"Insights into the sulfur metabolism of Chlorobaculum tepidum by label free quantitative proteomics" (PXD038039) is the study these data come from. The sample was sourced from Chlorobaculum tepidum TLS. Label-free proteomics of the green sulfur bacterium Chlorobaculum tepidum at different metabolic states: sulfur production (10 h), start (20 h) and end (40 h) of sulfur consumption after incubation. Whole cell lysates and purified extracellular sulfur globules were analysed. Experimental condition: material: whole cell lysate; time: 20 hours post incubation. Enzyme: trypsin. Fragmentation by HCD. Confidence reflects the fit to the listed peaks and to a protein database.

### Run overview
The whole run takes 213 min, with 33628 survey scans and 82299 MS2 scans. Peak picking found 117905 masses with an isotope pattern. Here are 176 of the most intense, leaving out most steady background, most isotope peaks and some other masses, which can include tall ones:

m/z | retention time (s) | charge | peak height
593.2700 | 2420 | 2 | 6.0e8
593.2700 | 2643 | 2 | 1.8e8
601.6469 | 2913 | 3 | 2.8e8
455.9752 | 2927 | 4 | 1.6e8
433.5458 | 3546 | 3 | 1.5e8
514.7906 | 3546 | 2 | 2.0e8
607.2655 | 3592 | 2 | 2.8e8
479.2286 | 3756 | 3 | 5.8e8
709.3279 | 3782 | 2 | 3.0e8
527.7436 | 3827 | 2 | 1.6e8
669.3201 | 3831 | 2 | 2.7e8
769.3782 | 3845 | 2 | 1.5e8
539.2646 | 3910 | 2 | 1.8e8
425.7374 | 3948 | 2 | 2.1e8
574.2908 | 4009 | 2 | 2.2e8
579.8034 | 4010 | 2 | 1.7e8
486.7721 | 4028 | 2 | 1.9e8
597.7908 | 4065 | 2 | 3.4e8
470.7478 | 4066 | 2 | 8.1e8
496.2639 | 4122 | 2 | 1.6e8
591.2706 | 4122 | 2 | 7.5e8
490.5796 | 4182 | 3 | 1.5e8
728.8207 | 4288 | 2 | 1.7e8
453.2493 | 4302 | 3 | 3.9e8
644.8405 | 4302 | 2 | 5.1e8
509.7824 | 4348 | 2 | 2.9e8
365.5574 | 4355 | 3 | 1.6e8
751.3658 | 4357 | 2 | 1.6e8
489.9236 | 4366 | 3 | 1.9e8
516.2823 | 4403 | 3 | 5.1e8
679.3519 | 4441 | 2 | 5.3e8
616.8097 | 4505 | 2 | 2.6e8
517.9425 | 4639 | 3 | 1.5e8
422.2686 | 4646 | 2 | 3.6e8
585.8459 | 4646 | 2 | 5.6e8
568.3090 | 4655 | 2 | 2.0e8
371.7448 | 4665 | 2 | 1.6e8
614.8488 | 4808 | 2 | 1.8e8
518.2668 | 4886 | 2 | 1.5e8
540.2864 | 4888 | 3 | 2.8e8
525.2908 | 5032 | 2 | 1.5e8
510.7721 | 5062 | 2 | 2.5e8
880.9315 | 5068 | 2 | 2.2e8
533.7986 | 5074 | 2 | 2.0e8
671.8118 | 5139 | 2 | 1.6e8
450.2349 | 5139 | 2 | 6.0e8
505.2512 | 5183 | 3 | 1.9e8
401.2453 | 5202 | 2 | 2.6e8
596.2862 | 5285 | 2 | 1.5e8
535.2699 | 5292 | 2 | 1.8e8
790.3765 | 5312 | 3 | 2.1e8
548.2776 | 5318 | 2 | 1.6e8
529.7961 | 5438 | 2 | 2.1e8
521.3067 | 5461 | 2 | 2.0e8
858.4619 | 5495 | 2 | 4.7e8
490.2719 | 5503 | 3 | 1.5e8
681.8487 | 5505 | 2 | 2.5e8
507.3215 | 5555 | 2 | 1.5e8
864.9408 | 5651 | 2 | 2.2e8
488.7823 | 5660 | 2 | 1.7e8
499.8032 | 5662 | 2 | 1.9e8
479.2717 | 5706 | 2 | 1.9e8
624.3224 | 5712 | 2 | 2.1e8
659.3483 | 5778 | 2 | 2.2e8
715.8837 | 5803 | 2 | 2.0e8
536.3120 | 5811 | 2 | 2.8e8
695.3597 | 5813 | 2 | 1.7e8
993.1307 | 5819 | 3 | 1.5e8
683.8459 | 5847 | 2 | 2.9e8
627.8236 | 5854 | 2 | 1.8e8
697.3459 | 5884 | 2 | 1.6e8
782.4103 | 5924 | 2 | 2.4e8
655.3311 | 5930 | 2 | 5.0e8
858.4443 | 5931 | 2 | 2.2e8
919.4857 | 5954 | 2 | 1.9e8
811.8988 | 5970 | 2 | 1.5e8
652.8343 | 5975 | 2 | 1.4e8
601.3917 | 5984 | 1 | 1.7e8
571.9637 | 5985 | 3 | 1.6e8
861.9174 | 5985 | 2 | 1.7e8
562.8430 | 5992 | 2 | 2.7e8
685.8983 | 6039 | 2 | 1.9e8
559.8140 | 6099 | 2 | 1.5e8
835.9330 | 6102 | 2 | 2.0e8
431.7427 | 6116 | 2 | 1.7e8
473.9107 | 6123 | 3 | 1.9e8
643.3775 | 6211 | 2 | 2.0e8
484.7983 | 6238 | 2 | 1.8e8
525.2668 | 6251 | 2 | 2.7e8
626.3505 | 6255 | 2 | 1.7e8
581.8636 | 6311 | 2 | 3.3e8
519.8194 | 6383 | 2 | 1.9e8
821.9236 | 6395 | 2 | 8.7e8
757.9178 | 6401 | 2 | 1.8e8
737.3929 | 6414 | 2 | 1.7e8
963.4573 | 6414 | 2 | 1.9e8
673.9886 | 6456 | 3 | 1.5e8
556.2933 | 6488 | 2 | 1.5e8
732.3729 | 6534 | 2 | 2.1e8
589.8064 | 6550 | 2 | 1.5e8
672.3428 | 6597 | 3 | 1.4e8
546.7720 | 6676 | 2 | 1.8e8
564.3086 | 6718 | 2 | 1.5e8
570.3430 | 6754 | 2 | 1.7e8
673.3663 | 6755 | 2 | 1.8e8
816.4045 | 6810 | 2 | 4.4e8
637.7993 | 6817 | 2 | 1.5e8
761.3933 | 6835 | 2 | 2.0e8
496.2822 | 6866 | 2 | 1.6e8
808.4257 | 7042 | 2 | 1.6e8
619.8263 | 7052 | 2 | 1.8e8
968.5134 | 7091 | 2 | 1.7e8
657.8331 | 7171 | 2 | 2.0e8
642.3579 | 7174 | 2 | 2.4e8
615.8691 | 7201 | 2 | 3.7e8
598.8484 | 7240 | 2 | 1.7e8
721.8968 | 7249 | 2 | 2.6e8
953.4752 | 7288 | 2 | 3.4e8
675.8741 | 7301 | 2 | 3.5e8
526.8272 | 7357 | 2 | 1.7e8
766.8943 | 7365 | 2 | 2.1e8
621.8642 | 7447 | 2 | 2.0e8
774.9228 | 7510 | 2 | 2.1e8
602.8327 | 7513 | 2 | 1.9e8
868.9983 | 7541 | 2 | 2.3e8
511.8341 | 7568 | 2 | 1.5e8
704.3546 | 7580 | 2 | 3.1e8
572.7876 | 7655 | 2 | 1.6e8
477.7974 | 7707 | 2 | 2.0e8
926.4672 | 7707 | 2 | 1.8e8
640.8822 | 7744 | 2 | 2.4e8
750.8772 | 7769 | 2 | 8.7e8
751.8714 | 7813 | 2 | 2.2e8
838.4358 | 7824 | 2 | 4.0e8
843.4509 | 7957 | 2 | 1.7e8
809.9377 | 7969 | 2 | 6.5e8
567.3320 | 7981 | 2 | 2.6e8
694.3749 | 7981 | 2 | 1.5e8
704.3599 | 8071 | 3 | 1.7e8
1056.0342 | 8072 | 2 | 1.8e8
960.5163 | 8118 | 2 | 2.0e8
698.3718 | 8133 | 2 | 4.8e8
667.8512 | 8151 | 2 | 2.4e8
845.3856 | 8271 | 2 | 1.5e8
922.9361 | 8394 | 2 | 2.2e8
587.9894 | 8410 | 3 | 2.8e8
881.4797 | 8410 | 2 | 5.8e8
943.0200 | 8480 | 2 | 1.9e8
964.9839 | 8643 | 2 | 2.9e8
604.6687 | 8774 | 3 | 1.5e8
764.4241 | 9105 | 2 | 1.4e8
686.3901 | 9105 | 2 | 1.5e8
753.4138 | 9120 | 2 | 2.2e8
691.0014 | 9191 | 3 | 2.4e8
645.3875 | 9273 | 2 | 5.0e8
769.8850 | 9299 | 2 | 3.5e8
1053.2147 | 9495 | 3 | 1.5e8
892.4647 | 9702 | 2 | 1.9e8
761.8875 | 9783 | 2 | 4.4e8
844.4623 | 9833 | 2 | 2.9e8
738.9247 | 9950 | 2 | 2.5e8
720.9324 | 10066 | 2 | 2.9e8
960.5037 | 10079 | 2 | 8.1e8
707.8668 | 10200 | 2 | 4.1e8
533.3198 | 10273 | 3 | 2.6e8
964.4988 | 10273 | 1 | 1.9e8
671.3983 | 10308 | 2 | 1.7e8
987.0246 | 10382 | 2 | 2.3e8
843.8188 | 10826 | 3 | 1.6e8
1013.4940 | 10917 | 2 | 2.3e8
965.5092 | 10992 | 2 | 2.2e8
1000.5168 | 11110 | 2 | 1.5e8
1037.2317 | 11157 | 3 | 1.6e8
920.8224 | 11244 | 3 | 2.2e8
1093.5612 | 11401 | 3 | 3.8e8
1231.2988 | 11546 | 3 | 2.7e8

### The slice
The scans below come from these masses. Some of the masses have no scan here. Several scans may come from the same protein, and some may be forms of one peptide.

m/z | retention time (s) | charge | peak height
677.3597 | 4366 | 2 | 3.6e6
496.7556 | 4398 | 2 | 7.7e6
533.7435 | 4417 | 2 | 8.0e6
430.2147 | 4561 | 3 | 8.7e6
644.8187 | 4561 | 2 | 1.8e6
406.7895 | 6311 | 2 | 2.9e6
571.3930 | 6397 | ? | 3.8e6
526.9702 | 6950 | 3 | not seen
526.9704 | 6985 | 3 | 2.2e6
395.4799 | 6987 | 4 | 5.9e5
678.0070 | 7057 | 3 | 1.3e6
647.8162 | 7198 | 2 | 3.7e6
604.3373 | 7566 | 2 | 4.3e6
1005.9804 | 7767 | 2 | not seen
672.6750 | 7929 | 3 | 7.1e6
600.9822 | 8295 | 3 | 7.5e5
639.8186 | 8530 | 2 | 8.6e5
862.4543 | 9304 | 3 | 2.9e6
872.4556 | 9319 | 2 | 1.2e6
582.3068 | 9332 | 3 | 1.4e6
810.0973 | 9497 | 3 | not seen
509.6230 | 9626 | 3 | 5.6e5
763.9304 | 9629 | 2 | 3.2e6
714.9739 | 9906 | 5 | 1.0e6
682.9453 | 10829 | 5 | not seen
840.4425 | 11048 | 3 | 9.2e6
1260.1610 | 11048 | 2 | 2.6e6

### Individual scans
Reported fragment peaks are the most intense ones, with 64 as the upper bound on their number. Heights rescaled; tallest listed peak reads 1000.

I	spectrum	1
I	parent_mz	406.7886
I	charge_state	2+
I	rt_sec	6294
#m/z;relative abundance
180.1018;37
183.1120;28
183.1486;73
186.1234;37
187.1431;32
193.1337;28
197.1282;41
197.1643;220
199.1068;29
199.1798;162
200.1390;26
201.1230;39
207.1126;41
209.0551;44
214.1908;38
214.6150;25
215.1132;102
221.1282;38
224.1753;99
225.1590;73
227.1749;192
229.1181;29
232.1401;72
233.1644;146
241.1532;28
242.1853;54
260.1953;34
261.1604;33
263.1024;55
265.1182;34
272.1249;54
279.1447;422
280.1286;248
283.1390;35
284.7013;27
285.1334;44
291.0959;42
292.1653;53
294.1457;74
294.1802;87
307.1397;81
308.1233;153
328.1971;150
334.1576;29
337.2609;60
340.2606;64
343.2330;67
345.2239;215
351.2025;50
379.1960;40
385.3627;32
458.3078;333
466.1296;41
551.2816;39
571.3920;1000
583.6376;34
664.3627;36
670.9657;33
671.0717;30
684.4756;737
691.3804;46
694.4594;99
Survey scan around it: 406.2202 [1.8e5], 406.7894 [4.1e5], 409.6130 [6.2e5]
Marked peaks: y2 232.1401, y3 345.2239, y4 458.3078, y5 571.3920, y6 684.4756, b2 242.1853, y2-NH3 215.1132, y3-NH3 328.1971, b2-H2O 224.1753, b2-NH3 225.1590, b3-H2O 337.2609, a2 214.1908, int LL-CO 199.1798, int LL 227.1749, int LLI 340.2606
Candidate: KLLILGR
P(correct): 99%
Source protein: Aspartokinase/homoserine dehydrogenase (CT2030, Q8KAX1)

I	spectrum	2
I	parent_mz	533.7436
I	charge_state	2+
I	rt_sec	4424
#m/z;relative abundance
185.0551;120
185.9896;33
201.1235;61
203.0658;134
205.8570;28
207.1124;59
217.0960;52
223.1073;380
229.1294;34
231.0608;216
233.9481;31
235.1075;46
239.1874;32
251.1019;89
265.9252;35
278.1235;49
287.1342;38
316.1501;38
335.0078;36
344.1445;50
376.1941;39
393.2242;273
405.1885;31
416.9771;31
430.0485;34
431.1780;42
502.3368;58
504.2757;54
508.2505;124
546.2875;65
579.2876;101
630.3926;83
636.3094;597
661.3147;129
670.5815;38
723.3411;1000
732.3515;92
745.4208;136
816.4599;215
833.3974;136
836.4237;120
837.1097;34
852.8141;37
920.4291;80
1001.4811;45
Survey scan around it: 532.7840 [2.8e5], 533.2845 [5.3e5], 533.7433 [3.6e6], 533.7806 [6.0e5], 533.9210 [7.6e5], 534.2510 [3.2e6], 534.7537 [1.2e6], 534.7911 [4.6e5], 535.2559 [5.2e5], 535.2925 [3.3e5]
Marked peaks: y3 393.2242, y4 508.2505, y5 579.2876, y6 636.3094, y7 723.3411, y8 836.4237, b2 231.0608, b3 344.1445, b4 431.1780, y2-NH3 229.1294, y3-NH3 376.1941, a2 203.0658, a3 316.1501, int LS 201.1235
Candidate: DDLSGADFAR
P(correct): 99%
Source protein: Aspartokinase/homoserine dehydrogenase (CT2030, Q8KAX1)
Probably mixed in: FSTADLEER, 2+, precursor 534.25. Ions: b2 235.1075, y4 546.2875, y5 661.3147, y6 732.3515, y7 833.3974, y8 920.4291

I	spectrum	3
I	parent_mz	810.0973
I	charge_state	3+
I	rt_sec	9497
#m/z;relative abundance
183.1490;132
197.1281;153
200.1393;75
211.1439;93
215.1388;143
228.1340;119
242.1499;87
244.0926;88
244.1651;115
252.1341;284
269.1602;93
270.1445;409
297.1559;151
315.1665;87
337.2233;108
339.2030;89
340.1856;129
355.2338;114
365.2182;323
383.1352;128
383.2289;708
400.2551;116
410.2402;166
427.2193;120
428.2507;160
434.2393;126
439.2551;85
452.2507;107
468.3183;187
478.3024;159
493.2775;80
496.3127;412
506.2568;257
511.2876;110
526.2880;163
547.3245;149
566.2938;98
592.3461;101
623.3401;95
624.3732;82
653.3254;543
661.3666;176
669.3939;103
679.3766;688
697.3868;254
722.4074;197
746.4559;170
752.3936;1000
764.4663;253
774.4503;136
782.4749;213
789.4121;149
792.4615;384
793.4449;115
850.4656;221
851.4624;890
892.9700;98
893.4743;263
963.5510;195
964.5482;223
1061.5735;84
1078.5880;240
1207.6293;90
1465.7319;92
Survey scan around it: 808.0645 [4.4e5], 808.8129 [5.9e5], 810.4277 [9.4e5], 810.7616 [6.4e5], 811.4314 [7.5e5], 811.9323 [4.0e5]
Marked peaks: y4 506.2568, y5 653.3254, y6 752.3936, y7 851.4624, y8 964.5482, y9 1078.5880, y10 1207.6293, y13 1465.7319, b2 197.1281, b4 439.2551, b5 526.2880, b6 623.3401, b7 722.4074, b8 793.4449, b9 850.4656, b10 963.5510, int VAG 228.1340, int AGL 242.1499, int PLE 340.1856, int PLES 427.2193
Candidate: VPLESPVAGLNGSENLVVFTTER
P(correct): 99%
Source protein: Aspartokinase/homoserine dehydrogenase (CT2030, Q8KAX1)

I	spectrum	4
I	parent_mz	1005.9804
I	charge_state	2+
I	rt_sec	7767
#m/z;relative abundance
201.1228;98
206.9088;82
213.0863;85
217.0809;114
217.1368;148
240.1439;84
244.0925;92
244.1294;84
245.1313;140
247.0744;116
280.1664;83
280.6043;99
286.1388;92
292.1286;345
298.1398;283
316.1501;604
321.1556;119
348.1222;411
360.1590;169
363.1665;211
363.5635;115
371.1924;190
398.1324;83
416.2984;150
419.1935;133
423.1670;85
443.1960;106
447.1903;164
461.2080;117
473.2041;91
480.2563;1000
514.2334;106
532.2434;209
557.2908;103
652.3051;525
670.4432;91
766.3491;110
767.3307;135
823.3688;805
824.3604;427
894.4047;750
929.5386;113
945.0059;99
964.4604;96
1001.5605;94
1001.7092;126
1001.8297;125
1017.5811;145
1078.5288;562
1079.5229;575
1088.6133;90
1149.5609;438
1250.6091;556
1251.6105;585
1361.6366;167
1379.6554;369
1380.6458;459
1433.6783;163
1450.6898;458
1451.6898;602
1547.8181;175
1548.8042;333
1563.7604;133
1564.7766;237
Marked peaks: y4 480.2563, y6 652.3051, y7 766.3491, y8 823.3688, y9 894.4047, y11 1078.5288, y12 1149.5609, y13 1250.6091, y14 1379.6554, y15 1450.6898, b2 201.1228, b3 316.1501, b4 447.1903, y2-NH3 321.1556, y14-H2O 1361.6366, b3-H2O 298.1398, a4 419.1935, int TD 217.0809, int ML-CO 217.1368, int GDA 244.0925, int TAA 244.1294, int ML 245.1313, int DM 247.0744, int TDM 348.1222, int DML 360.1590, int TDML 461.2080, y11 M+1 1079.5229, y13 M+1 1251.6105, y15 M+1 1451.6898
Candidate: VTDMLAETAALAGNGDAAYR with an M+1 precursor
P(correct): 99%
Source protein: Aspartokinase/homoserine dehydrogenase (CT2030, Q8KAX1)

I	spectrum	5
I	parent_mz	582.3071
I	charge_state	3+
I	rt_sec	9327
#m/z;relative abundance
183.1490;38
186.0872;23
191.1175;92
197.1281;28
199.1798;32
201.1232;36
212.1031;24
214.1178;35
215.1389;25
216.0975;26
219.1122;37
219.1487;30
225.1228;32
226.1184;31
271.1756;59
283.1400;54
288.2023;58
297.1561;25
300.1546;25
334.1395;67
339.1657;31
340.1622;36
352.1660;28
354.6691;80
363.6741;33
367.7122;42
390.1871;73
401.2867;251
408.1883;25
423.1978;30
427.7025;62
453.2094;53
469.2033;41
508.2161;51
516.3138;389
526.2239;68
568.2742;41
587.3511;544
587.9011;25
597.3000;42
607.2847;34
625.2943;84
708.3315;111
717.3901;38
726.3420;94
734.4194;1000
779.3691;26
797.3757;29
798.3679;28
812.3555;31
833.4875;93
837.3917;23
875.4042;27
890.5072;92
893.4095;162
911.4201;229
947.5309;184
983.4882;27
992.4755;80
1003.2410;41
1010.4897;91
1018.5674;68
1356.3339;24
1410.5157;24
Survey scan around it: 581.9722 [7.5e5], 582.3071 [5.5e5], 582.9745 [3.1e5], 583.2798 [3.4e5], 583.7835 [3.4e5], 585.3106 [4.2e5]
Marked peaks: y2 288.2023, y3 401.2867, y4 516.3138, y5 587.3511, y6 734.4194, y6 2+ 367.7122, y7 833.4875, y8 890.5072, y9 947.5309, y10 1018.5674, b3 212.1031, b4 283.1400, b5 340.1622, b7 526.2239, b8 625.2943, b9 726.3420, b10 797.3757, b12 911.4201, b13 1010.4897, y2-NH3 271.1756, y6-NH3 717.3901, b7-H2O 508.2161, b8-H2O 607.2847, b9-H2O 708.3315, b10-H2O 779.3691, b12-H2O 893.4095, b13-H2O 992.4755, a8 597.3000, int GAG 186.0872, int FA-CO 191.1175, int VT 201.1232, int GGV 214.1178, int FA 219.1122, int PGA 226.1184, int ADI 300.1546, int FAD 334.1395, int PGAGGE 469.2033
Candidate: GPGAGGEVTAGGVFADILR with an M+1 precursor
P(correct): 99%
Source protein: Aspartokinase/homoserine dehydrogenase (CT2030, Q8KAX1)

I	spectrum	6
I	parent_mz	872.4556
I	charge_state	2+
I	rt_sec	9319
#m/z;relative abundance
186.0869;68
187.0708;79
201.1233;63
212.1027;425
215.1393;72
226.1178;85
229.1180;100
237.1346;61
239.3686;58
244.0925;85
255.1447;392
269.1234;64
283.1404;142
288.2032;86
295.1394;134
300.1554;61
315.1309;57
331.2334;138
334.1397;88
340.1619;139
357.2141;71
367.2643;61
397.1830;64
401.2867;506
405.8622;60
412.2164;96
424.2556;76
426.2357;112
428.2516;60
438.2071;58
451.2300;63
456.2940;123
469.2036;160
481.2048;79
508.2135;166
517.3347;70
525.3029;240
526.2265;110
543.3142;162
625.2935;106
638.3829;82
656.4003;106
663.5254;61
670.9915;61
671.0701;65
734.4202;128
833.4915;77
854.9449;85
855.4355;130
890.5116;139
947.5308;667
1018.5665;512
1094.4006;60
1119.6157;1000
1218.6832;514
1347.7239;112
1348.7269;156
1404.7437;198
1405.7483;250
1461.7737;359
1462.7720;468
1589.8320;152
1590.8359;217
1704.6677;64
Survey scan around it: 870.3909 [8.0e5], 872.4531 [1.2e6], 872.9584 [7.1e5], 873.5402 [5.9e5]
Marked peaks: y2 288.2032, y3 401.2867, y6 734.4202, y7 833.4915, y8 890.5116, y9 947.5308, y10 1018.5665, y11 1119.6157, y12 1218.6832, y13 1347.7239, y14 1404.7437, y15 1461.7737, y17 1589.8320, b3 212.1027, b4 283.1404, b5 340.1619, b6 397.1830, b7 526.2265, b8 625.2935, b7-H2O 508.2135, a4 255.1447, int GAG 186.0869, int GE 187.0708, int VT 201.1233, int PGA 226.1178, int EV 229.1180, int GGE 244.0925, int ADI 300.1554, int AGGE 315.1309, int FAD 334.1397, int PGAGGE 469.2036, y13 M+1 1348.7269, y14 M+1 1405.7483, y15 M+1 1462.7720, y17 M+1 1590.8359
Candidate: GPGAGGEVTAGGVFADILR
P(correct): 99%
Source protein: Aspartokinase/homoserine dehydrogenase (CT2030, Q8KAX1)

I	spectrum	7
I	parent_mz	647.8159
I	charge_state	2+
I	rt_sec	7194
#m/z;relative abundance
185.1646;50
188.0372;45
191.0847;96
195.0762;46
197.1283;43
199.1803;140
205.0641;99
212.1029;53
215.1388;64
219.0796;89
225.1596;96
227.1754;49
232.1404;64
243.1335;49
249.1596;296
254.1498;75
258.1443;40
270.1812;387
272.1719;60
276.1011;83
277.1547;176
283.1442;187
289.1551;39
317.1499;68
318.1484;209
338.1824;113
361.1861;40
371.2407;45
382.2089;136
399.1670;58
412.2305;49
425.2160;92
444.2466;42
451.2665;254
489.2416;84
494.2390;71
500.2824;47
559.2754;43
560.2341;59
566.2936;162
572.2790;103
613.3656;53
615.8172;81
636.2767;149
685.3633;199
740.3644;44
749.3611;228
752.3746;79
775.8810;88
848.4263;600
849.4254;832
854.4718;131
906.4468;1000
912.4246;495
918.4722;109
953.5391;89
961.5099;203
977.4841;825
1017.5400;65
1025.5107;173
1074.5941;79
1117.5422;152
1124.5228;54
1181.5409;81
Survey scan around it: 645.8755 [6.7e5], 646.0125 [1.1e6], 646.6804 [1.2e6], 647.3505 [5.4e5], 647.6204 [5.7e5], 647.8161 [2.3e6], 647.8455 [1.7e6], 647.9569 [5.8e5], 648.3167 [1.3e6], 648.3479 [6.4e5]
Marked peaks: y2 338.1824, y3 451.2665, y4 566.2936, y5 752.3746, y6 849.4254, y6 2+ 425.2160, y7 906.4468, y8 977.4841, y8 2+ 489.2416, y9 1124.5228, y10 1181.5409, b3 318.1484, y10-CH4SO 1117.5422, b3-CH4SO 254.1498, b5-CH4SO 382.2089, precursor-CH4SO 2+ 615.8172, int GM[Oxidation]A 276.1011, int PWD 399.1670
Candidate: LGM[Oxidation]AGPWDLYR
P(correct): 99%
Source protein: Aspartokinase/homoserine dehydrogenase (CT2030, Q8KAX1)
Probably mixed in: GVLIYLM[Oxidation]QEGR, 2+, precursor 647.85. Ions: y2 232.1404, b3 270.1812, y3 361.1861, y5 636.2767, y6 749.3611, y7 912.4246, y8 1025.5107

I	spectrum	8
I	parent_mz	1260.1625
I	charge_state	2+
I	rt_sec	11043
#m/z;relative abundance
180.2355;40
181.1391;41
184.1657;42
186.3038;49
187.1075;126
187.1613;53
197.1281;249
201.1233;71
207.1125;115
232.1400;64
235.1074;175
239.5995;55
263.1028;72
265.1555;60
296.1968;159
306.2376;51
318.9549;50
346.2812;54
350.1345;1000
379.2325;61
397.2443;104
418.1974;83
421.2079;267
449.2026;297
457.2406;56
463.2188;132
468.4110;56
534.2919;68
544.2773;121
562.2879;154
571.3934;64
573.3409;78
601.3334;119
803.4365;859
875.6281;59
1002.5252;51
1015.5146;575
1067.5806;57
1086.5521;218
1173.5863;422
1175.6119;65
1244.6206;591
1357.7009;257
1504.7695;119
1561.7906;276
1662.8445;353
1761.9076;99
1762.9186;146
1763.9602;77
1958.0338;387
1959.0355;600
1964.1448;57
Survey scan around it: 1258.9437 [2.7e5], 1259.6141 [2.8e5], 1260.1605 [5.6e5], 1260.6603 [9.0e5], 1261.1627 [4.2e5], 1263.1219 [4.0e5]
Marked peaks: y2 232.1400, y8 803.4365, y10 1015.5146, y11 1086.5521, y12 1173.5863, y13 1244.6206, y14 1357.7009, y15 1504.7695, y16 1561.7906, y17 1662.8445, y18 1761.9076, y20 1958.0338, b2 235.1074, b3 350.1345, b4 449.2026, b5 562.2879, b5-H2O 544.2773, a2 207.1125, a4 421.2079, a5 534.2919, int SV 187.1075, int PV 197.1281, int VT 201.1233, int FD 263.1028, int PVV 296.1968, int PVVT 397.2443, int PVVTGF 601.3334, y18 M+1 1762.9186, y20 M+1 1959.0355
Candidate: SFDVLPVVTGFIASAPDGSVTNLGR
P(correct): 99%
Source protein: Aspartokinase/homoserine dehydrogenase (CT2030, Q8KAX1)

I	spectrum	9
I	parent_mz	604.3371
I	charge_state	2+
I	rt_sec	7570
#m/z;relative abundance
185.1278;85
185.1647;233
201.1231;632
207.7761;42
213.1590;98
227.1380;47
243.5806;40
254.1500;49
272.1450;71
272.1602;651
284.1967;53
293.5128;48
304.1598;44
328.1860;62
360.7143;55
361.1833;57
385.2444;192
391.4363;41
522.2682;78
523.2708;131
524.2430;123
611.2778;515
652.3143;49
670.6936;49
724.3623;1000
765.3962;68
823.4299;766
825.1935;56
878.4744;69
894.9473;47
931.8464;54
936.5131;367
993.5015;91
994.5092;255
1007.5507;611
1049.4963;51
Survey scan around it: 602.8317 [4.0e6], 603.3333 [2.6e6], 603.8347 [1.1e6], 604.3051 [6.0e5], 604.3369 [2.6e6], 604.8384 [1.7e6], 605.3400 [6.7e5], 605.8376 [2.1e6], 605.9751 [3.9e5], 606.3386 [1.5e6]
Marked peaks: y2 304.1598, y3 361.1833, y4 524.2430, y5 611.2778, y6 724.3623, y7 823.4299, y8 936.5131, y9 1007.5507, b2 201.1231, b3 272.1602, b4 385.2444, b3-H2O 254.1500, int LA 185.1278, int LV-CO 185.1647, int LV 213.1590, int ALV 284.1967
Candidate: SLALVLSYGER
P(correct): 99%
Source protein: Aspartokinase/homoserine dehydrogenase (CT2030, Q8KAX1)

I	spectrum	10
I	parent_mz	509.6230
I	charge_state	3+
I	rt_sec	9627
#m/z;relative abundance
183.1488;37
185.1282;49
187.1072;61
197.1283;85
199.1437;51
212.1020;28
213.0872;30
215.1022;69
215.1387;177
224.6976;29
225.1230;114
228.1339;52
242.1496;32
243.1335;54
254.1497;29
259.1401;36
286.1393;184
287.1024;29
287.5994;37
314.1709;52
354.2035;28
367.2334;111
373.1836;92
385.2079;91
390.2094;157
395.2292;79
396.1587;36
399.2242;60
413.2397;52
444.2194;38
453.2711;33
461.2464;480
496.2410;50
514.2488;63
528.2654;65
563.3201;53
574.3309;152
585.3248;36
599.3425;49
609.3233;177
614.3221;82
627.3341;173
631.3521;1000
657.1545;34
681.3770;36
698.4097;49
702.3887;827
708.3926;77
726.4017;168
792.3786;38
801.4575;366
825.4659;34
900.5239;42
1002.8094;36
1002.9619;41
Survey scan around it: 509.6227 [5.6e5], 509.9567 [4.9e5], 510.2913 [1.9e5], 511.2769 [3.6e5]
Marked peaks: y3 390.2094, y4 461.2464, y5 574.3309, y6 631.3521, y7 702.3887, y8 801.4575, y9 900.5239, b2 243.1335, b4 413.2397, b5 528.2654, b6 627.3341, b7 726.4017, b8 825.4659, y2-NH3 259.1401, y3-NH3 373.1836, y4-NH3 444.2194, y6-NH3 614.3221, b2-H2O 225.1230, b4-H2O 395.2292, b6-H2O 609.3233, b7-H2O 708.3926, a2 215.1387, a6 599.3425, a7 698.4097, int LA 185.1282, int DV-CO 187.1072, int VV 199.1437, int DV 215.1022, int VAG 228.1339, int AGL 242.1496, int GLD 286.1393, int DVV 314.1709, int GLDV 385.2079, int LGLD 399.2242
Candidate: ELGLDVVVAGLANTR
P(correct): 99%
Source protein: Aspartokinase/homoserine dehydrogenase (CT2030, Q8KAX1)

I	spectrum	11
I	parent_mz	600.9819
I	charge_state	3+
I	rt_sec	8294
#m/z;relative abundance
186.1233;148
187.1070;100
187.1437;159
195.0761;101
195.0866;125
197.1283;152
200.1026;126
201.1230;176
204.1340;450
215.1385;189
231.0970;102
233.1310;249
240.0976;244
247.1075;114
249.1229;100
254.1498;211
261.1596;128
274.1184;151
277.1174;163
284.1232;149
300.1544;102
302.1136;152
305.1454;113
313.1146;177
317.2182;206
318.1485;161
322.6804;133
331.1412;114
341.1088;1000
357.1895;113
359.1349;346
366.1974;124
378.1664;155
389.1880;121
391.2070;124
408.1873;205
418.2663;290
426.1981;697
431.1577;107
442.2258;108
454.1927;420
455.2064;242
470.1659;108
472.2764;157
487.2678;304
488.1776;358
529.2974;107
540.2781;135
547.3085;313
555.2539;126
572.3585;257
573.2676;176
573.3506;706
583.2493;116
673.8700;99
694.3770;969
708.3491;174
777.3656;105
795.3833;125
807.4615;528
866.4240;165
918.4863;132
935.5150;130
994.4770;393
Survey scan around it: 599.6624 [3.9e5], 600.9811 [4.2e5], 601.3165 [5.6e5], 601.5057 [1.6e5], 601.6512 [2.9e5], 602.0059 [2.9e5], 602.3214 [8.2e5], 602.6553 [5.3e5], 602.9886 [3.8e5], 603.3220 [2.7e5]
Marked peaks: y2 204.1340, y3 317.2182, y4 418.2663, y5 547.3085, y6 694.3770, y7 807.4615, y8 935.5150, y13 2+ 673.8700, b3 318.1485, b4 455.2064, b6 2+ 305.1454, b7 708.3491, b8 795.3833, b9 866.4240, b10 994.4770, y2-H2O 186.1233, y2-NH3 187.1070, y4-NH3 2+ 201.1230, y5-H2O 529.2974, y8-NH3 918.4863, b2-CH4SO 197.1283, b3-CH4SO 254.1498, b4-CH4SO 391.2070, b8-H2O 777.3656, b8-H2O 2+ 389.1880, a2 233.1310, int FET 378.1664, int PGVSAQ 540.2781
Candidate: M[Oxidation]LGHPGVSAQLFETLGK
P(correct): 99%
Source protein: Aspartokinase/homoserine dehydrogenase (CT2030, Q8KAX1)

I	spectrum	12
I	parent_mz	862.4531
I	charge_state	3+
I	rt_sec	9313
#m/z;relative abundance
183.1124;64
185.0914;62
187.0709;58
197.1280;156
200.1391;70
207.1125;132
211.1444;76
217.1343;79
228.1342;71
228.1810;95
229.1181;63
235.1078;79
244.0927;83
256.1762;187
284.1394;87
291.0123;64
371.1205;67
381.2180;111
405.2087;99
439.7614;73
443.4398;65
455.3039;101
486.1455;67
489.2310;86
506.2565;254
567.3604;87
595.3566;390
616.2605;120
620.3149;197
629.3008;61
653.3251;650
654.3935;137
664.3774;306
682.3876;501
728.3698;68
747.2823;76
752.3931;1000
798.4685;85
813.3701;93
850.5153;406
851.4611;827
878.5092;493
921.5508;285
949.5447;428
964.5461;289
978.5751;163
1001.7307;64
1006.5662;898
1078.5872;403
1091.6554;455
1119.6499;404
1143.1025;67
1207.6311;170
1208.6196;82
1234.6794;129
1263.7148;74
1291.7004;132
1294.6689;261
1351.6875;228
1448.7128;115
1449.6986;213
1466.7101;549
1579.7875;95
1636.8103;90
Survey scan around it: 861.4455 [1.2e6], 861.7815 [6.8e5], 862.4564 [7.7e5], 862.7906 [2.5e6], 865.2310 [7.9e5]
Compared with scan 3, this peptide measures about 157.07 Da heavier. Recurring here: that scan's y4, y5, y6, y7, y8, y9 and y10.
Marked peaks: y3 405.2087, y4 506.2565, y5 653.3251, y6 752.3931, y7 851.4611, y8 964.5461, y9 1078.5872, y10 1207.6311, y11 1294.6689, y12 1351.6875, y13 1466.7101, y14 1579.7875, y15 1636.8103, b2 256.1762, b5 595.3566, b6 682.3876, b8 878.5092, b8 2+ 439.7614, b9 949.5447, b10 1006.5662, b11 1119.6499, b12 1234.6794, b13 1291.7004, y4-NH3 489.2310, y13-H2O 1448.7128, b6-H2O 664.3774, b7-H2O 2+ 381.2180, a2 228.1810, a5 567.3604, a6 654.3935, a8 850.5153, a9 921.5508, a10 978.5751, a11 1091.6554, int SP 185.0914, int VP 197.1280, int NL-CO 200.1391, int PL 211.1444, int NL 228.1342, int LN[Deamidated] 229.1181, int EN 244.0927
Candidate: RVPLESPVAGLN[Deamidated]GSENLVVFTTER
P(correct): 99%
Source protein: Aspartokinase/homoserine dehydrogenase (CT2030, Q8KAX1)

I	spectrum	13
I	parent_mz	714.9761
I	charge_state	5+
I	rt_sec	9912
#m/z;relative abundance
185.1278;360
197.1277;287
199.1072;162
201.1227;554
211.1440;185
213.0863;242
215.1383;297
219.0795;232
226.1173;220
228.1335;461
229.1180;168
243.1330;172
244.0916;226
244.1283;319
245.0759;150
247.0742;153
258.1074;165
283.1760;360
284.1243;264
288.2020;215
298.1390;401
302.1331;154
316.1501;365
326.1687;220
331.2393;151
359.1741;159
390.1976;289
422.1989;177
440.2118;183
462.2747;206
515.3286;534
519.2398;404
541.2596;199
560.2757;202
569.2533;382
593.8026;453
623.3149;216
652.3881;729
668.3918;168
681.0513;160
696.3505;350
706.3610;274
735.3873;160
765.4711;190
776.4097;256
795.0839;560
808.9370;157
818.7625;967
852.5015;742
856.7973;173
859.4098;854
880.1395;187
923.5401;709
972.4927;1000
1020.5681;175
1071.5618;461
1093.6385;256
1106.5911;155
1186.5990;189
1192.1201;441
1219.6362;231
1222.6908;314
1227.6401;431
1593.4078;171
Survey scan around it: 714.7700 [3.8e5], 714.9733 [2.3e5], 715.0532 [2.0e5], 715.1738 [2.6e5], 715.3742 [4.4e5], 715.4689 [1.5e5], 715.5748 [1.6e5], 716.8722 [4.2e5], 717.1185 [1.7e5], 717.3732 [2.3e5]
Marked peaks: y2 288.2020, y5 515.3286, y6 652.3881, y7 765.4711, y8 852.5015, y9 923.5401, y9 2+ 462.2747, y11 1093.6385, y12 1222.6908, y13 2+ 668.3918, y19 2+ 1020.5681, y21 2+ 1106.5911, y23 2+ 1192.1201, y23 3+ 795.0839, y24 2+ 1227.6401, y24 3+ 818.7625, y26 3+ 880.1395, b2 201.1227, b3 316.1501, b5 560.2757, b3-H2O 298.1390, int LA 185.1278, int LE-CO 215.1383, int DM-CO 219.0795, int GGI 228.1335, int LE 243.1330, int GDA 244.0916, int DK 244.1283, int DM 247.0742, int DAA 258.1074, int AET-H2O 284.1243, int AET 302.1331
Candidate: VTDMLAETAALAGNGDAAYRDKLEGIASLHGGIIR with an M+1 precursor
P(correct): 99%
Source protein: Aspartokinase/homoserine dehydrogenase (CT2030, Q8KAX1)

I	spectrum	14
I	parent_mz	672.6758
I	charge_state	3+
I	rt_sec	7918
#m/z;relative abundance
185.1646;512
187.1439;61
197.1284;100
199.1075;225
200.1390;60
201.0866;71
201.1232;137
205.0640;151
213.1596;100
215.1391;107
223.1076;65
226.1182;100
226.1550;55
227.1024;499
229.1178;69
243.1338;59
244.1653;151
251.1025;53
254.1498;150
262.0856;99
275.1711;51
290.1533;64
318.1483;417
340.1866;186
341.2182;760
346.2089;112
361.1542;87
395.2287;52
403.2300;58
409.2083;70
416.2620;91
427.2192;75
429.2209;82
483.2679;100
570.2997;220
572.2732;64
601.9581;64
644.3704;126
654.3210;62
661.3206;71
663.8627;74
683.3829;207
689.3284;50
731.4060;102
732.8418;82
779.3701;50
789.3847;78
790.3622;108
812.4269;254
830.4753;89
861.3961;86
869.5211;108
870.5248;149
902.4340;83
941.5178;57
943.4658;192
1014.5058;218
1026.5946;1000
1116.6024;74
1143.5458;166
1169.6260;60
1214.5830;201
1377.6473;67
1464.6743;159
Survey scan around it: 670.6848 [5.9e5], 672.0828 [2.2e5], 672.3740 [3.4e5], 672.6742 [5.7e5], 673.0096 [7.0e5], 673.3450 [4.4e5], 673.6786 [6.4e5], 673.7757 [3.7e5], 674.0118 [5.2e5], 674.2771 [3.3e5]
Marked peaks: y3 275.1711, y4 346.2089, y5 483.2679, y6 570.2997, y7 683.3829, y8 812.4269, y9 943.4658, y10 1014.5058, y11 1143.5458, y11 2+ 572.2732, y12 1214.5830, y13 1377.6473, y13 2+ 689.3284, y14 1464.6743, y14 2+ 732.8418, y15 2+ 789.3847, y17 2+ 902.4340, y17 3+ 601.9581, b2 213.1596, y2-H2O 200.1390, y2-NH3 201.1232, a2 185.1646, int IPE 340.1866, int PEIS 427.2192, int PEISYA 661.3206
Candidate: VIPEISYAEAMELSHAGAK
P(correct): 99%
Source protein: Aspartokinase/homoserine dehydrogenase (CT2030, Q8KAX1)

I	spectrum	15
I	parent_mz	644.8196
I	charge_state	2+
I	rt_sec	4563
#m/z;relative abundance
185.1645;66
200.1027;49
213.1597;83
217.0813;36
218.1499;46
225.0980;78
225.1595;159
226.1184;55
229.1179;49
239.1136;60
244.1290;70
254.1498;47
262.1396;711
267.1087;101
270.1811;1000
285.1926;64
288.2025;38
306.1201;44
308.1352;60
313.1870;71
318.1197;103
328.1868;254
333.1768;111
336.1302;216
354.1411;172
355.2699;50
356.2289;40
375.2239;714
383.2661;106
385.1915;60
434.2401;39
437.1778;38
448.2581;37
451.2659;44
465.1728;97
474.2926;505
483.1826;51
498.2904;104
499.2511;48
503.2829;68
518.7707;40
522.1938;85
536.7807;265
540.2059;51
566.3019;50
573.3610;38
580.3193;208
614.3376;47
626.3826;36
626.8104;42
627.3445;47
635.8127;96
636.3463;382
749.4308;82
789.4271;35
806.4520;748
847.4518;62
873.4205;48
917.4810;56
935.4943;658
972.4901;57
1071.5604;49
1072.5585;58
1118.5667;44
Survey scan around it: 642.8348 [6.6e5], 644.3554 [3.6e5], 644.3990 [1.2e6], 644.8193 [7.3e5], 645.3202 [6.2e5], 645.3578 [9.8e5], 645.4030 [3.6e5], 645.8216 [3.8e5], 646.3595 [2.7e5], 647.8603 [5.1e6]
Marked peaks: y2 288.2025, y3 451.2659, y5 636.3463, y6 749.4308, y7 806.4520, y8 935.4943, y9 1072.5585, y9 2+ 536.7807, b2 217.0813, b3 354.1411, b4 483.1826, b5 540.2059, y3-NH3 434.2401, y7-NH3 789.4271, y8-H2O 917.4810, b3-H2O 336.1302, b4-H2O 465.1728, b5-H2O 522.1938, precursor-H2O 2+ 635.8127, int SH 225.0980, int HE-CO 239.1136, int HE 267.1087
Candidate: ESHEGIGQYIR
P(correct): 99%
Source protein: Aspartokinase/homoserine dehydrogenase (CT2030, Q8KAX1)

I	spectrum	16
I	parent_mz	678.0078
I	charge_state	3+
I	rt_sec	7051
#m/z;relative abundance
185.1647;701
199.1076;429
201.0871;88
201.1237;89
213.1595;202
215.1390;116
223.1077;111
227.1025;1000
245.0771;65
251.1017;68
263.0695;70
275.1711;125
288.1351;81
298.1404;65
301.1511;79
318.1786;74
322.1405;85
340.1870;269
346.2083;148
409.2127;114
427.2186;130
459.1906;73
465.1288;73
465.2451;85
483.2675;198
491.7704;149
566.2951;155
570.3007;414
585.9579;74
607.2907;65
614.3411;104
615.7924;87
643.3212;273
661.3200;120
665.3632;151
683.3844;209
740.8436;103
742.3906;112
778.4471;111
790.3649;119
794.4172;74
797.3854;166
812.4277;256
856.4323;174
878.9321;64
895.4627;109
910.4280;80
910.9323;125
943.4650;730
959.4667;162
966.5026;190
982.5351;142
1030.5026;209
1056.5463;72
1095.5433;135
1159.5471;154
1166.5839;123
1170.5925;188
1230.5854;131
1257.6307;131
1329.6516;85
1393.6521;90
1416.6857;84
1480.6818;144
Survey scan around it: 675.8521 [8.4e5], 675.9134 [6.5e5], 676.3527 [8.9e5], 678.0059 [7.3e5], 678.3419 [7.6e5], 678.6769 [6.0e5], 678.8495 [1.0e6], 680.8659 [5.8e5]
Relative to scan 14, this peptide measures about 16.00 Da heavier. Shared peaks include that scan's b2, y3, y4, y5, y6, y7 and y8. Moved by the same mass: that scan's y9 to 959.4667, y10 to 1030.5026, y11 to 1159.5471, y12 to 1230.5854, y13 to 1393.6521.
Marked peaks: y3 275.1711, y4 346.2083, y5 483.2675, y6 570.3007, y7 683.3844, y8 812.4277, y9 959.4667, y10 1030.5026, y11 1159.5471, y12 1230.5854, y12 2+ 615.7924, y13 1393.6521, y14 1480.6818, y14 2+ 740.8436, y15 2+ 797.3854, y17 2+ 910.4280, b2 213.1595, b18 2+ 943.4650, y2-NH3 201.1237, y7-H2O 665.3632, y8-H2O 794.4172, y9-CH4SO 895.4627, y10-CH4SO 966.5026, y11-CH4SO 1095.5433, y12-CH4SO 1166.5839, y12-NH3 2+ 607.2907, y13-CH4SO 1329.6516, y14-CH4SO 1416.6857, a2 185.1647, int PE-CO 199.1076, int AE 201.0871, int SY-CO 223.1077, int PE 227.1025, int SY 251.1017, int SYA 322.1405, int IPE 340.1870, int PEIS 427.2186, int PEISYA 661.3200, y17 2+ M+1 910.9323
Candidate: VIPEISYAEAM[Oxidation]ELSHAGAK
P(correct): 99%
Source protein: Aspartokinase/homoserine dehydrogenase (CT2030, Q8KAX1)
Probably mixed in: VSGGISNVSFSFR, 2+, precursor 678.85. Ions: b4 301.1511, y5 643.3212, y6 742.3906, y7 856.4323, y9 1056.5463, y11 1170.5925, y12 1257.6307

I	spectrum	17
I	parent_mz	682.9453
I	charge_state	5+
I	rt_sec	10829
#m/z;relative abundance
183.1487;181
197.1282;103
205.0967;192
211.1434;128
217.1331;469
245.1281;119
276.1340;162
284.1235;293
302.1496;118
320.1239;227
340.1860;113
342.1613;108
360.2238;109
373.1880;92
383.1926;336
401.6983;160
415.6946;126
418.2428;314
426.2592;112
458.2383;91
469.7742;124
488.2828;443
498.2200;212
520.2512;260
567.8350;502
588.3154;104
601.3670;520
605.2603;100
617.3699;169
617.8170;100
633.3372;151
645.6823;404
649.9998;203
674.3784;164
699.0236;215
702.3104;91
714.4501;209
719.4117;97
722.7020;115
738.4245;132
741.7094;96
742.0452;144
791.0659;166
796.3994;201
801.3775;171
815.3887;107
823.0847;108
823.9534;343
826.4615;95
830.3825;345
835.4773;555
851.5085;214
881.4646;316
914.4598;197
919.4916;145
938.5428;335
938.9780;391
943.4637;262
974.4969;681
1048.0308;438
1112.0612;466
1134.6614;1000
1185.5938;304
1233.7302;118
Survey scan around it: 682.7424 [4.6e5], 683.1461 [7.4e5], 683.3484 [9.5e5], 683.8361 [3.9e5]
Marked peaks: no assignments
Candidate: unassigned
Several fragments fit a peptide of similar m/z: LPGIDHYFPFGAFADDALDRNELPHIALER, 5+, precursor 682.75. Ions: b2 211.1434, y4 488.2828, y5 601.3670, b6 633.3372, y6 738.4245, b7 796.3994, y7 835.4773, b8 943.4637

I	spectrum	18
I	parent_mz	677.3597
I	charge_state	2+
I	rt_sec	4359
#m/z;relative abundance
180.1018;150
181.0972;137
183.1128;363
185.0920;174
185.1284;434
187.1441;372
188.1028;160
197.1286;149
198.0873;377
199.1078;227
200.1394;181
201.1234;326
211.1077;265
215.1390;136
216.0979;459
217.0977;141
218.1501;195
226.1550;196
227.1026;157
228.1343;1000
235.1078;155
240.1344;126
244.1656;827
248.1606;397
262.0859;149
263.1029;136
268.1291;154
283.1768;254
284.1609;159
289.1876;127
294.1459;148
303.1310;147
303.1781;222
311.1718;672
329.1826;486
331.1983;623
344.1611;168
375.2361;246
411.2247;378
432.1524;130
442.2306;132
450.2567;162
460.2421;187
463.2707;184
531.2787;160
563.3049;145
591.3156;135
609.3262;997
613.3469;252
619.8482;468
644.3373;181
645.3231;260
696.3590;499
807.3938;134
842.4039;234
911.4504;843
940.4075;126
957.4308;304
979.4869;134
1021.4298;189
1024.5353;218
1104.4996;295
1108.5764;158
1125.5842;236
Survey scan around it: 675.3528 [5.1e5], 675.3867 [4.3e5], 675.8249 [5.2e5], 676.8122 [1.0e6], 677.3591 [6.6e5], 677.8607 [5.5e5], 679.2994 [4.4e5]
Marked peaks: y2 248.1606, y3 411.2247, y5 609.3262, y6 696.3590, y8 911.4504, y9 1024.5353, y10 1125.5842, b2 228.1343, b3 329.1826, y5-H2O 591.3156, y7-NH3 807.3938, b2-NH3 211.1077, b3-H2O 311.1718, a2 200.1394, int SQS 303.1310
Candidate: INTISQSPTYTK with an M+1 precursor
P(correct): 90%
Source protein: Enoyl-[acyl-carrier-protein] reductase [NADH] (fabI, Q8KFH6)
Probably mixed in: AIFDNM[Oxidation]NAESPK, 2+, precursor 676.81. Ions: b2 185.1284, y2 244.1656, y3 331.1983, y4 460.2421, y5 531.2787, y6 645.3231, y9 1021.4298

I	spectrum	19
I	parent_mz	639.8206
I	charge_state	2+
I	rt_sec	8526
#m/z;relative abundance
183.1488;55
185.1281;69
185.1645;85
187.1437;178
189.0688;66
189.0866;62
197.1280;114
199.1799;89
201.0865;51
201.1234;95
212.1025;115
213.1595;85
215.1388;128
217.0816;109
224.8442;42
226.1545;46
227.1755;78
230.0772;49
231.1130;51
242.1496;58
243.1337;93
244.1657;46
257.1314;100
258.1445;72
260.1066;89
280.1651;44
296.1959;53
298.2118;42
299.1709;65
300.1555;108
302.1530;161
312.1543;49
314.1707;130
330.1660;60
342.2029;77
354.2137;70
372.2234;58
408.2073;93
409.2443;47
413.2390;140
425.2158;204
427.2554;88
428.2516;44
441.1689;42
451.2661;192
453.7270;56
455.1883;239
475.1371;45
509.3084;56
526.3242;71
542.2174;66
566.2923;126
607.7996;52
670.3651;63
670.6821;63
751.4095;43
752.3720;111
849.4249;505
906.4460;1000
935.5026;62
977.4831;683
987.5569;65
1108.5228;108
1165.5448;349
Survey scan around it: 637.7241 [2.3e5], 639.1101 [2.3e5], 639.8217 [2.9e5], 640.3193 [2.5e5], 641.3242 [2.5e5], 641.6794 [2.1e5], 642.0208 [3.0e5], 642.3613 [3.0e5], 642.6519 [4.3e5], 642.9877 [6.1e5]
Against scan 7, this peptide measures about 15.99 Da lighter. Recurring here: scan 7's y3, y4, y5, y6, y6 2+, y7 and y8. Shifted by that mass: that scan's b3 to 302.1530, y9 to 1108.5228, y10 to 1165.5448.
Marked peaks: y3 451.2661, y4 566.2923, y5 752.3720, y6 849.4249, y6 2+ 425.2158, y7 906.4460, y7 2+ 453.7270, y8 977.4831, y9 1108.5228, y10 1165.5448, b3 302.1530, int GM 189.0688, int GMA 260.1066
Candidate: LGMAGPWDLYR
P(correct): 99%
Source protein: Aspartokinase/homoserine dehydrogenase (CT2030, Q8KAX1)

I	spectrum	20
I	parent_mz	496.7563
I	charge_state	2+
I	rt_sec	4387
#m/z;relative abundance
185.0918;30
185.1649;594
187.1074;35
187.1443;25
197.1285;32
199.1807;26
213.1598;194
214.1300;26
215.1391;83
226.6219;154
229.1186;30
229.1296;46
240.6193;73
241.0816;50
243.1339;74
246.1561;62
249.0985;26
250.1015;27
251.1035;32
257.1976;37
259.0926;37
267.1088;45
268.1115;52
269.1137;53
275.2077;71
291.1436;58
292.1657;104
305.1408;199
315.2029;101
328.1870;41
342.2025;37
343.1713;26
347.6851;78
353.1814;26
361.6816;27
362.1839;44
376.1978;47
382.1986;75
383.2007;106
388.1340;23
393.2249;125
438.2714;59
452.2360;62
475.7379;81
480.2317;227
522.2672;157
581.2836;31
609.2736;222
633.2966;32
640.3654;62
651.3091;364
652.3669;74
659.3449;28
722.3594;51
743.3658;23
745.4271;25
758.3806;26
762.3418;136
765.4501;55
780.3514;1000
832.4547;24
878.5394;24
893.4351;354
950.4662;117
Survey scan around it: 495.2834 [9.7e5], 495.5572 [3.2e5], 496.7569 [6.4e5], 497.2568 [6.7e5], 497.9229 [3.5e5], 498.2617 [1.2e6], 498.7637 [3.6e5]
Marked peaks: y2 246.1561, y3 393.2249, y4 522.2672, y5 651.3091, y6 780.3514, y7 893.4351, b2 213.1598, b3 342.2025, y2-NH3 229.1296, y3-NH3 376.1978, y5-H2O 633.2966, y6-H2O 762.3418, a2 185.1649, int LE-CO 215.1391, int EE-H2O 241.0816, int LE 243.1339, int EE 259.0926, int EEE 388.1340
Candidate: VLEEEFAR
P(correct): 99%
Source protein: Aspartokinase/homoserine dehydrogenase (CT2030, Q8KAX1)

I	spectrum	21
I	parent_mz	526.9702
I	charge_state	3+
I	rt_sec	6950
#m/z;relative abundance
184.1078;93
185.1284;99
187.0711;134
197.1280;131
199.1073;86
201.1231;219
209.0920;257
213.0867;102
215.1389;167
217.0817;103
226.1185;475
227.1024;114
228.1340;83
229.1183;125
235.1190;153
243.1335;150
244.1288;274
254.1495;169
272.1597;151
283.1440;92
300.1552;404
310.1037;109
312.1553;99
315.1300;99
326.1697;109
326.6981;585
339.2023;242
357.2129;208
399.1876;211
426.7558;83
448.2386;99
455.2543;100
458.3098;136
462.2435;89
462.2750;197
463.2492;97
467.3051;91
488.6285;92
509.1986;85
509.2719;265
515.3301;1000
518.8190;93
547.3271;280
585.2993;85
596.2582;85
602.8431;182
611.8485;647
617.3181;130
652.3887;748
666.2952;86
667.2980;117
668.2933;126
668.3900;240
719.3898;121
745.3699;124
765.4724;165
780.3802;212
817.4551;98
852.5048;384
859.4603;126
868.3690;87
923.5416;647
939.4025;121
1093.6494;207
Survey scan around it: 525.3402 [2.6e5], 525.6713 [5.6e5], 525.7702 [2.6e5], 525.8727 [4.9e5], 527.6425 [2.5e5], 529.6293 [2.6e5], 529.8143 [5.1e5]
Marked peaks: y4 458.3098, y5 515.3301, y6 652.3887, y6 2+ 326.6981, y7 765.4724, y8 852.5048, y8 2+ 426.7558, y9 923.5416, y9 2+ 462.2750, y10 2+ 518.8190, y11 1093.6494, y11 2+ 547.3271, y12 2+ 611.8485, y13 2+ 668.3900, y14 3+ 488.6285, b2 244.1288, b3 357.2129, y12-H2O 2+ 602.8431, b2-H2O 226.1185, b2-NH3 227.1024, b3-H2O 339.2023, b4-NH3 2+ 235.1190, b9-H2O 2+ 455.2543, int IA 185.1284, int EG 187.0711, int SL 201.1231, int LE-CO 215.1389, int GGI 228.1340, int LE 243.1335, int IAS-H2O 254.1495, int IAS 272.1597, int LEG 300.1552
Candidate: DKLEGIASLHGGIIR
P(correct): 99%
Source protein: Aspartokinase/homoserine dehydrogenase (CT2030, Q8KAX1)

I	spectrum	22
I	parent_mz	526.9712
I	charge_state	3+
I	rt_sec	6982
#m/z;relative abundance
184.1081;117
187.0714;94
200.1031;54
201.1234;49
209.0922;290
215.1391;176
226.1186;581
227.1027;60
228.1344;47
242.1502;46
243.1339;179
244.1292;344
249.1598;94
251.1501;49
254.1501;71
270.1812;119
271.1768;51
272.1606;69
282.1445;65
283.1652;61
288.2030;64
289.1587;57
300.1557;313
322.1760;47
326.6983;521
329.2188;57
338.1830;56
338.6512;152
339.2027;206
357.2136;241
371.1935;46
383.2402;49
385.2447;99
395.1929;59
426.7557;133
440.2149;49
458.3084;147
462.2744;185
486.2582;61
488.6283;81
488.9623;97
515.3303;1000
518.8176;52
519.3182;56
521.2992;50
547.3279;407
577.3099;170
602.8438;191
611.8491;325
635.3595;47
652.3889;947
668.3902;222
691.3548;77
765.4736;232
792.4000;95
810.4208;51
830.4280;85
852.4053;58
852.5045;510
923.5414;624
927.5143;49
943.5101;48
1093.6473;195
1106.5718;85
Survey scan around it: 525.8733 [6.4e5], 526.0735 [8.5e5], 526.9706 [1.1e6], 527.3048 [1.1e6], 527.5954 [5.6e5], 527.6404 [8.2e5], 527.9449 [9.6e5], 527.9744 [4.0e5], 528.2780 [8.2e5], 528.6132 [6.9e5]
Same precursor as scan 21. Recurring here: that scan's y9, y9 2+, y10 2+, y11, y11 2+, y12 2+, y13 2+ and y14 3+.
Marked peaks: y2 288.2030, y4 458.3084, y5 515.3303, y6 652.3889, y6 2+ 326.6983, y7 765.4736, y7 2+ 383.2402, y8 852.5045, y8 2+ 426.7557, y9 923.5414, y9 2+ 462.2744, y10 2+ 518.8176, y11 1093.6473, y11 2+ 547.3279, y12 2+ 611.8491, y13 2+ 668.3902, y14 3+ 488.6283, b2 244.1292, b3 357.2136, b4 486.2582, b9 927.5143, y2-NH3 271.1768, y6-NH3 635.3595, y12-H2O 2+ 602.8438, b2-H2O 226.1186, b2-NH3 227.1027, b3-H2O 339.2027, a3 329.2188, precursor-NH3 3+ 521.2992, int EG 187.0714, int SL 201.1234, int LE-CO 215.1391, int GGI 228.1344, int GIA 242.1502, int LE 243.1339, int LH 251.1501, int IAS-H2O 254.1501, int IAS 272.1606, int LEG-H2O 282.1445, int LEG 300.1557, int SLH 338.1830, int EGIA 371.1935, int IASL 385.2447, y14 3+ M+1 488.9623, y10 2+ M+1 519.3182
Candidate: DKLEGIASLHGGIIR
P(correct): 99%
Source protein: Aspartokinase/homoserine dehydrogenase (CT2030, Q8KAX1)

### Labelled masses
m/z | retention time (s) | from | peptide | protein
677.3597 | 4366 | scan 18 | INTISQSPTYTK with an M+1 precursor | fabI
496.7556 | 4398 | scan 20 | VLEEEFAR | Aspartokinase/homoserine dehydrogenase (Q8KAX1)
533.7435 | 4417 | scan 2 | DDLSGADFAR | Aspartokinase/homoserine dehydrogenase (Q8KAX1)
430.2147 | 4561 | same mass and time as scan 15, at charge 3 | ESHEGIGQYIR | Aspartokinase/homoserine dehydrogenase (Q8KAX1)
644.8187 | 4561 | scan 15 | ESHEGIGQYIR | Aspartokinase/homoserine dehydrogenase (Q8KAX1)
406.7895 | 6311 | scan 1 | KLLILGR | Aspartokinase/homoserine dehydrogenase (Q8KAX1)
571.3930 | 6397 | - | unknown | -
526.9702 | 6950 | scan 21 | DKLEGIASLHGGIIR | Aspartokinase/homoserine dehydrogenase (Q8KAX1)
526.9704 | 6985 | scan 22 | DKLEGIASLHGGIIR | Aspartokinase/homoserine dehydrogenase (Q8KAX1)
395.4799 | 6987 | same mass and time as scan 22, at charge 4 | DKLEGIASLHGGIIR | Aspartokinase/homoserine dehydrogenase (Q8KAX1)
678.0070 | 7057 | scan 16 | VIPEISYAEAM[Oxidation]ELSHAGAK | Aspartokinase/homoserine dehydrogenase (Q8KAX1)
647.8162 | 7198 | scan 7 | LGM[Oxidation]AGPWDLYR | Aspartokinase/homoserine dehydrogenase (Q8KAX1)
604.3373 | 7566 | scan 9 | SLALVLSYGER | Aspartokinase/homoserine dehydrogenase (Q8KAX1)
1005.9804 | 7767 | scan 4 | VTDMLAETAALAGNGDAAYR with an M+1 precursor | Aspartokinase/homoserine dehydrogenase (Q8KAX1)
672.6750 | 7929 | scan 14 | VIPEISYAEAMELSHAGAK | Aspartokinase/homoserine dehydrogenase (Q8KAX1)
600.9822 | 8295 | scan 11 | M[Oxidation]LGHPGVSAQLFETLGK | Aspartokinase/homoserine dehydrogenase (Q8KAX1)
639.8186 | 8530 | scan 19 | LGMAGPWDLYR | Aspartokinase/homoserine dehydrogenase (Q8KAX1)
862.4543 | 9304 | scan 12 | RVPLESPVAGLN[Deamidated]GSENLVVFTTER | Aspartokinase/homoserine dehydrogenase (Q8KAX1)
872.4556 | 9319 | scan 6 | GPGAGGEVTAGGVFADILR | Aspartokinase/homoserine dehydrogenase (Q8KAX1)
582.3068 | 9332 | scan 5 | GPGAGGEVTAGGVFADILR with an M+1 precursor | Aspartokinase/homoserine dehydrogenase (Q8KAX1)
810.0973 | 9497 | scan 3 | VPLESPVAGLNGSENLVVFTTER | Aspartokinase/homoserine dehydrogenase (Q8KAX1)
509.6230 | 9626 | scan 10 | ELGLDVVVAGLANTR | Aspartokinase/homoserine dehydrogenase (Q8KAX1)
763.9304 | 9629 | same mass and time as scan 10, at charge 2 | ELGLDVVVAGLANTR | Aspartokinase/homoserine dehydrogenase (Q8KAX1)
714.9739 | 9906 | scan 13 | VTDMLAETAALAGNGDAAYRDKLEGIASLHGGIIR with an M+1 precursor | Aspartokinase/homoserine dehydrogenase (Q8KAX1)
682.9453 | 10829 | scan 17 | unknown | -
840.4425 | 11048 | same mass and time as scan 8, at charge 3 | SFDVLPVVTGFIASAPDGSVTNLGR | Aspartokinase/homoserine dehydrogenase (Q8KAX1)
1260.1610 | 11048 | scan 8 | SFDVLPVVTGFIASAPDGSVTNLGR | Aspartokinase/homoserine dehydrogenase (Q8KAX1)

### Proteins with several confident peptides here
- Scans 1, 2, 3, 4, 5, 6, 7, 8, 9, 10, 11, 12, 13, 14, 15, 16, 19, 20, 21 and 22: 16 peptides of Aspartokinase/homoserine dehydrogenase (CT2030, Q8KAX1). These scans cover residues 43-77, 115-125, 177-201, 242-260, 373-380, 406-422, 494-508, 530-540, 581-591, 673-689, 761-784 and 794-812 of its 818 residues.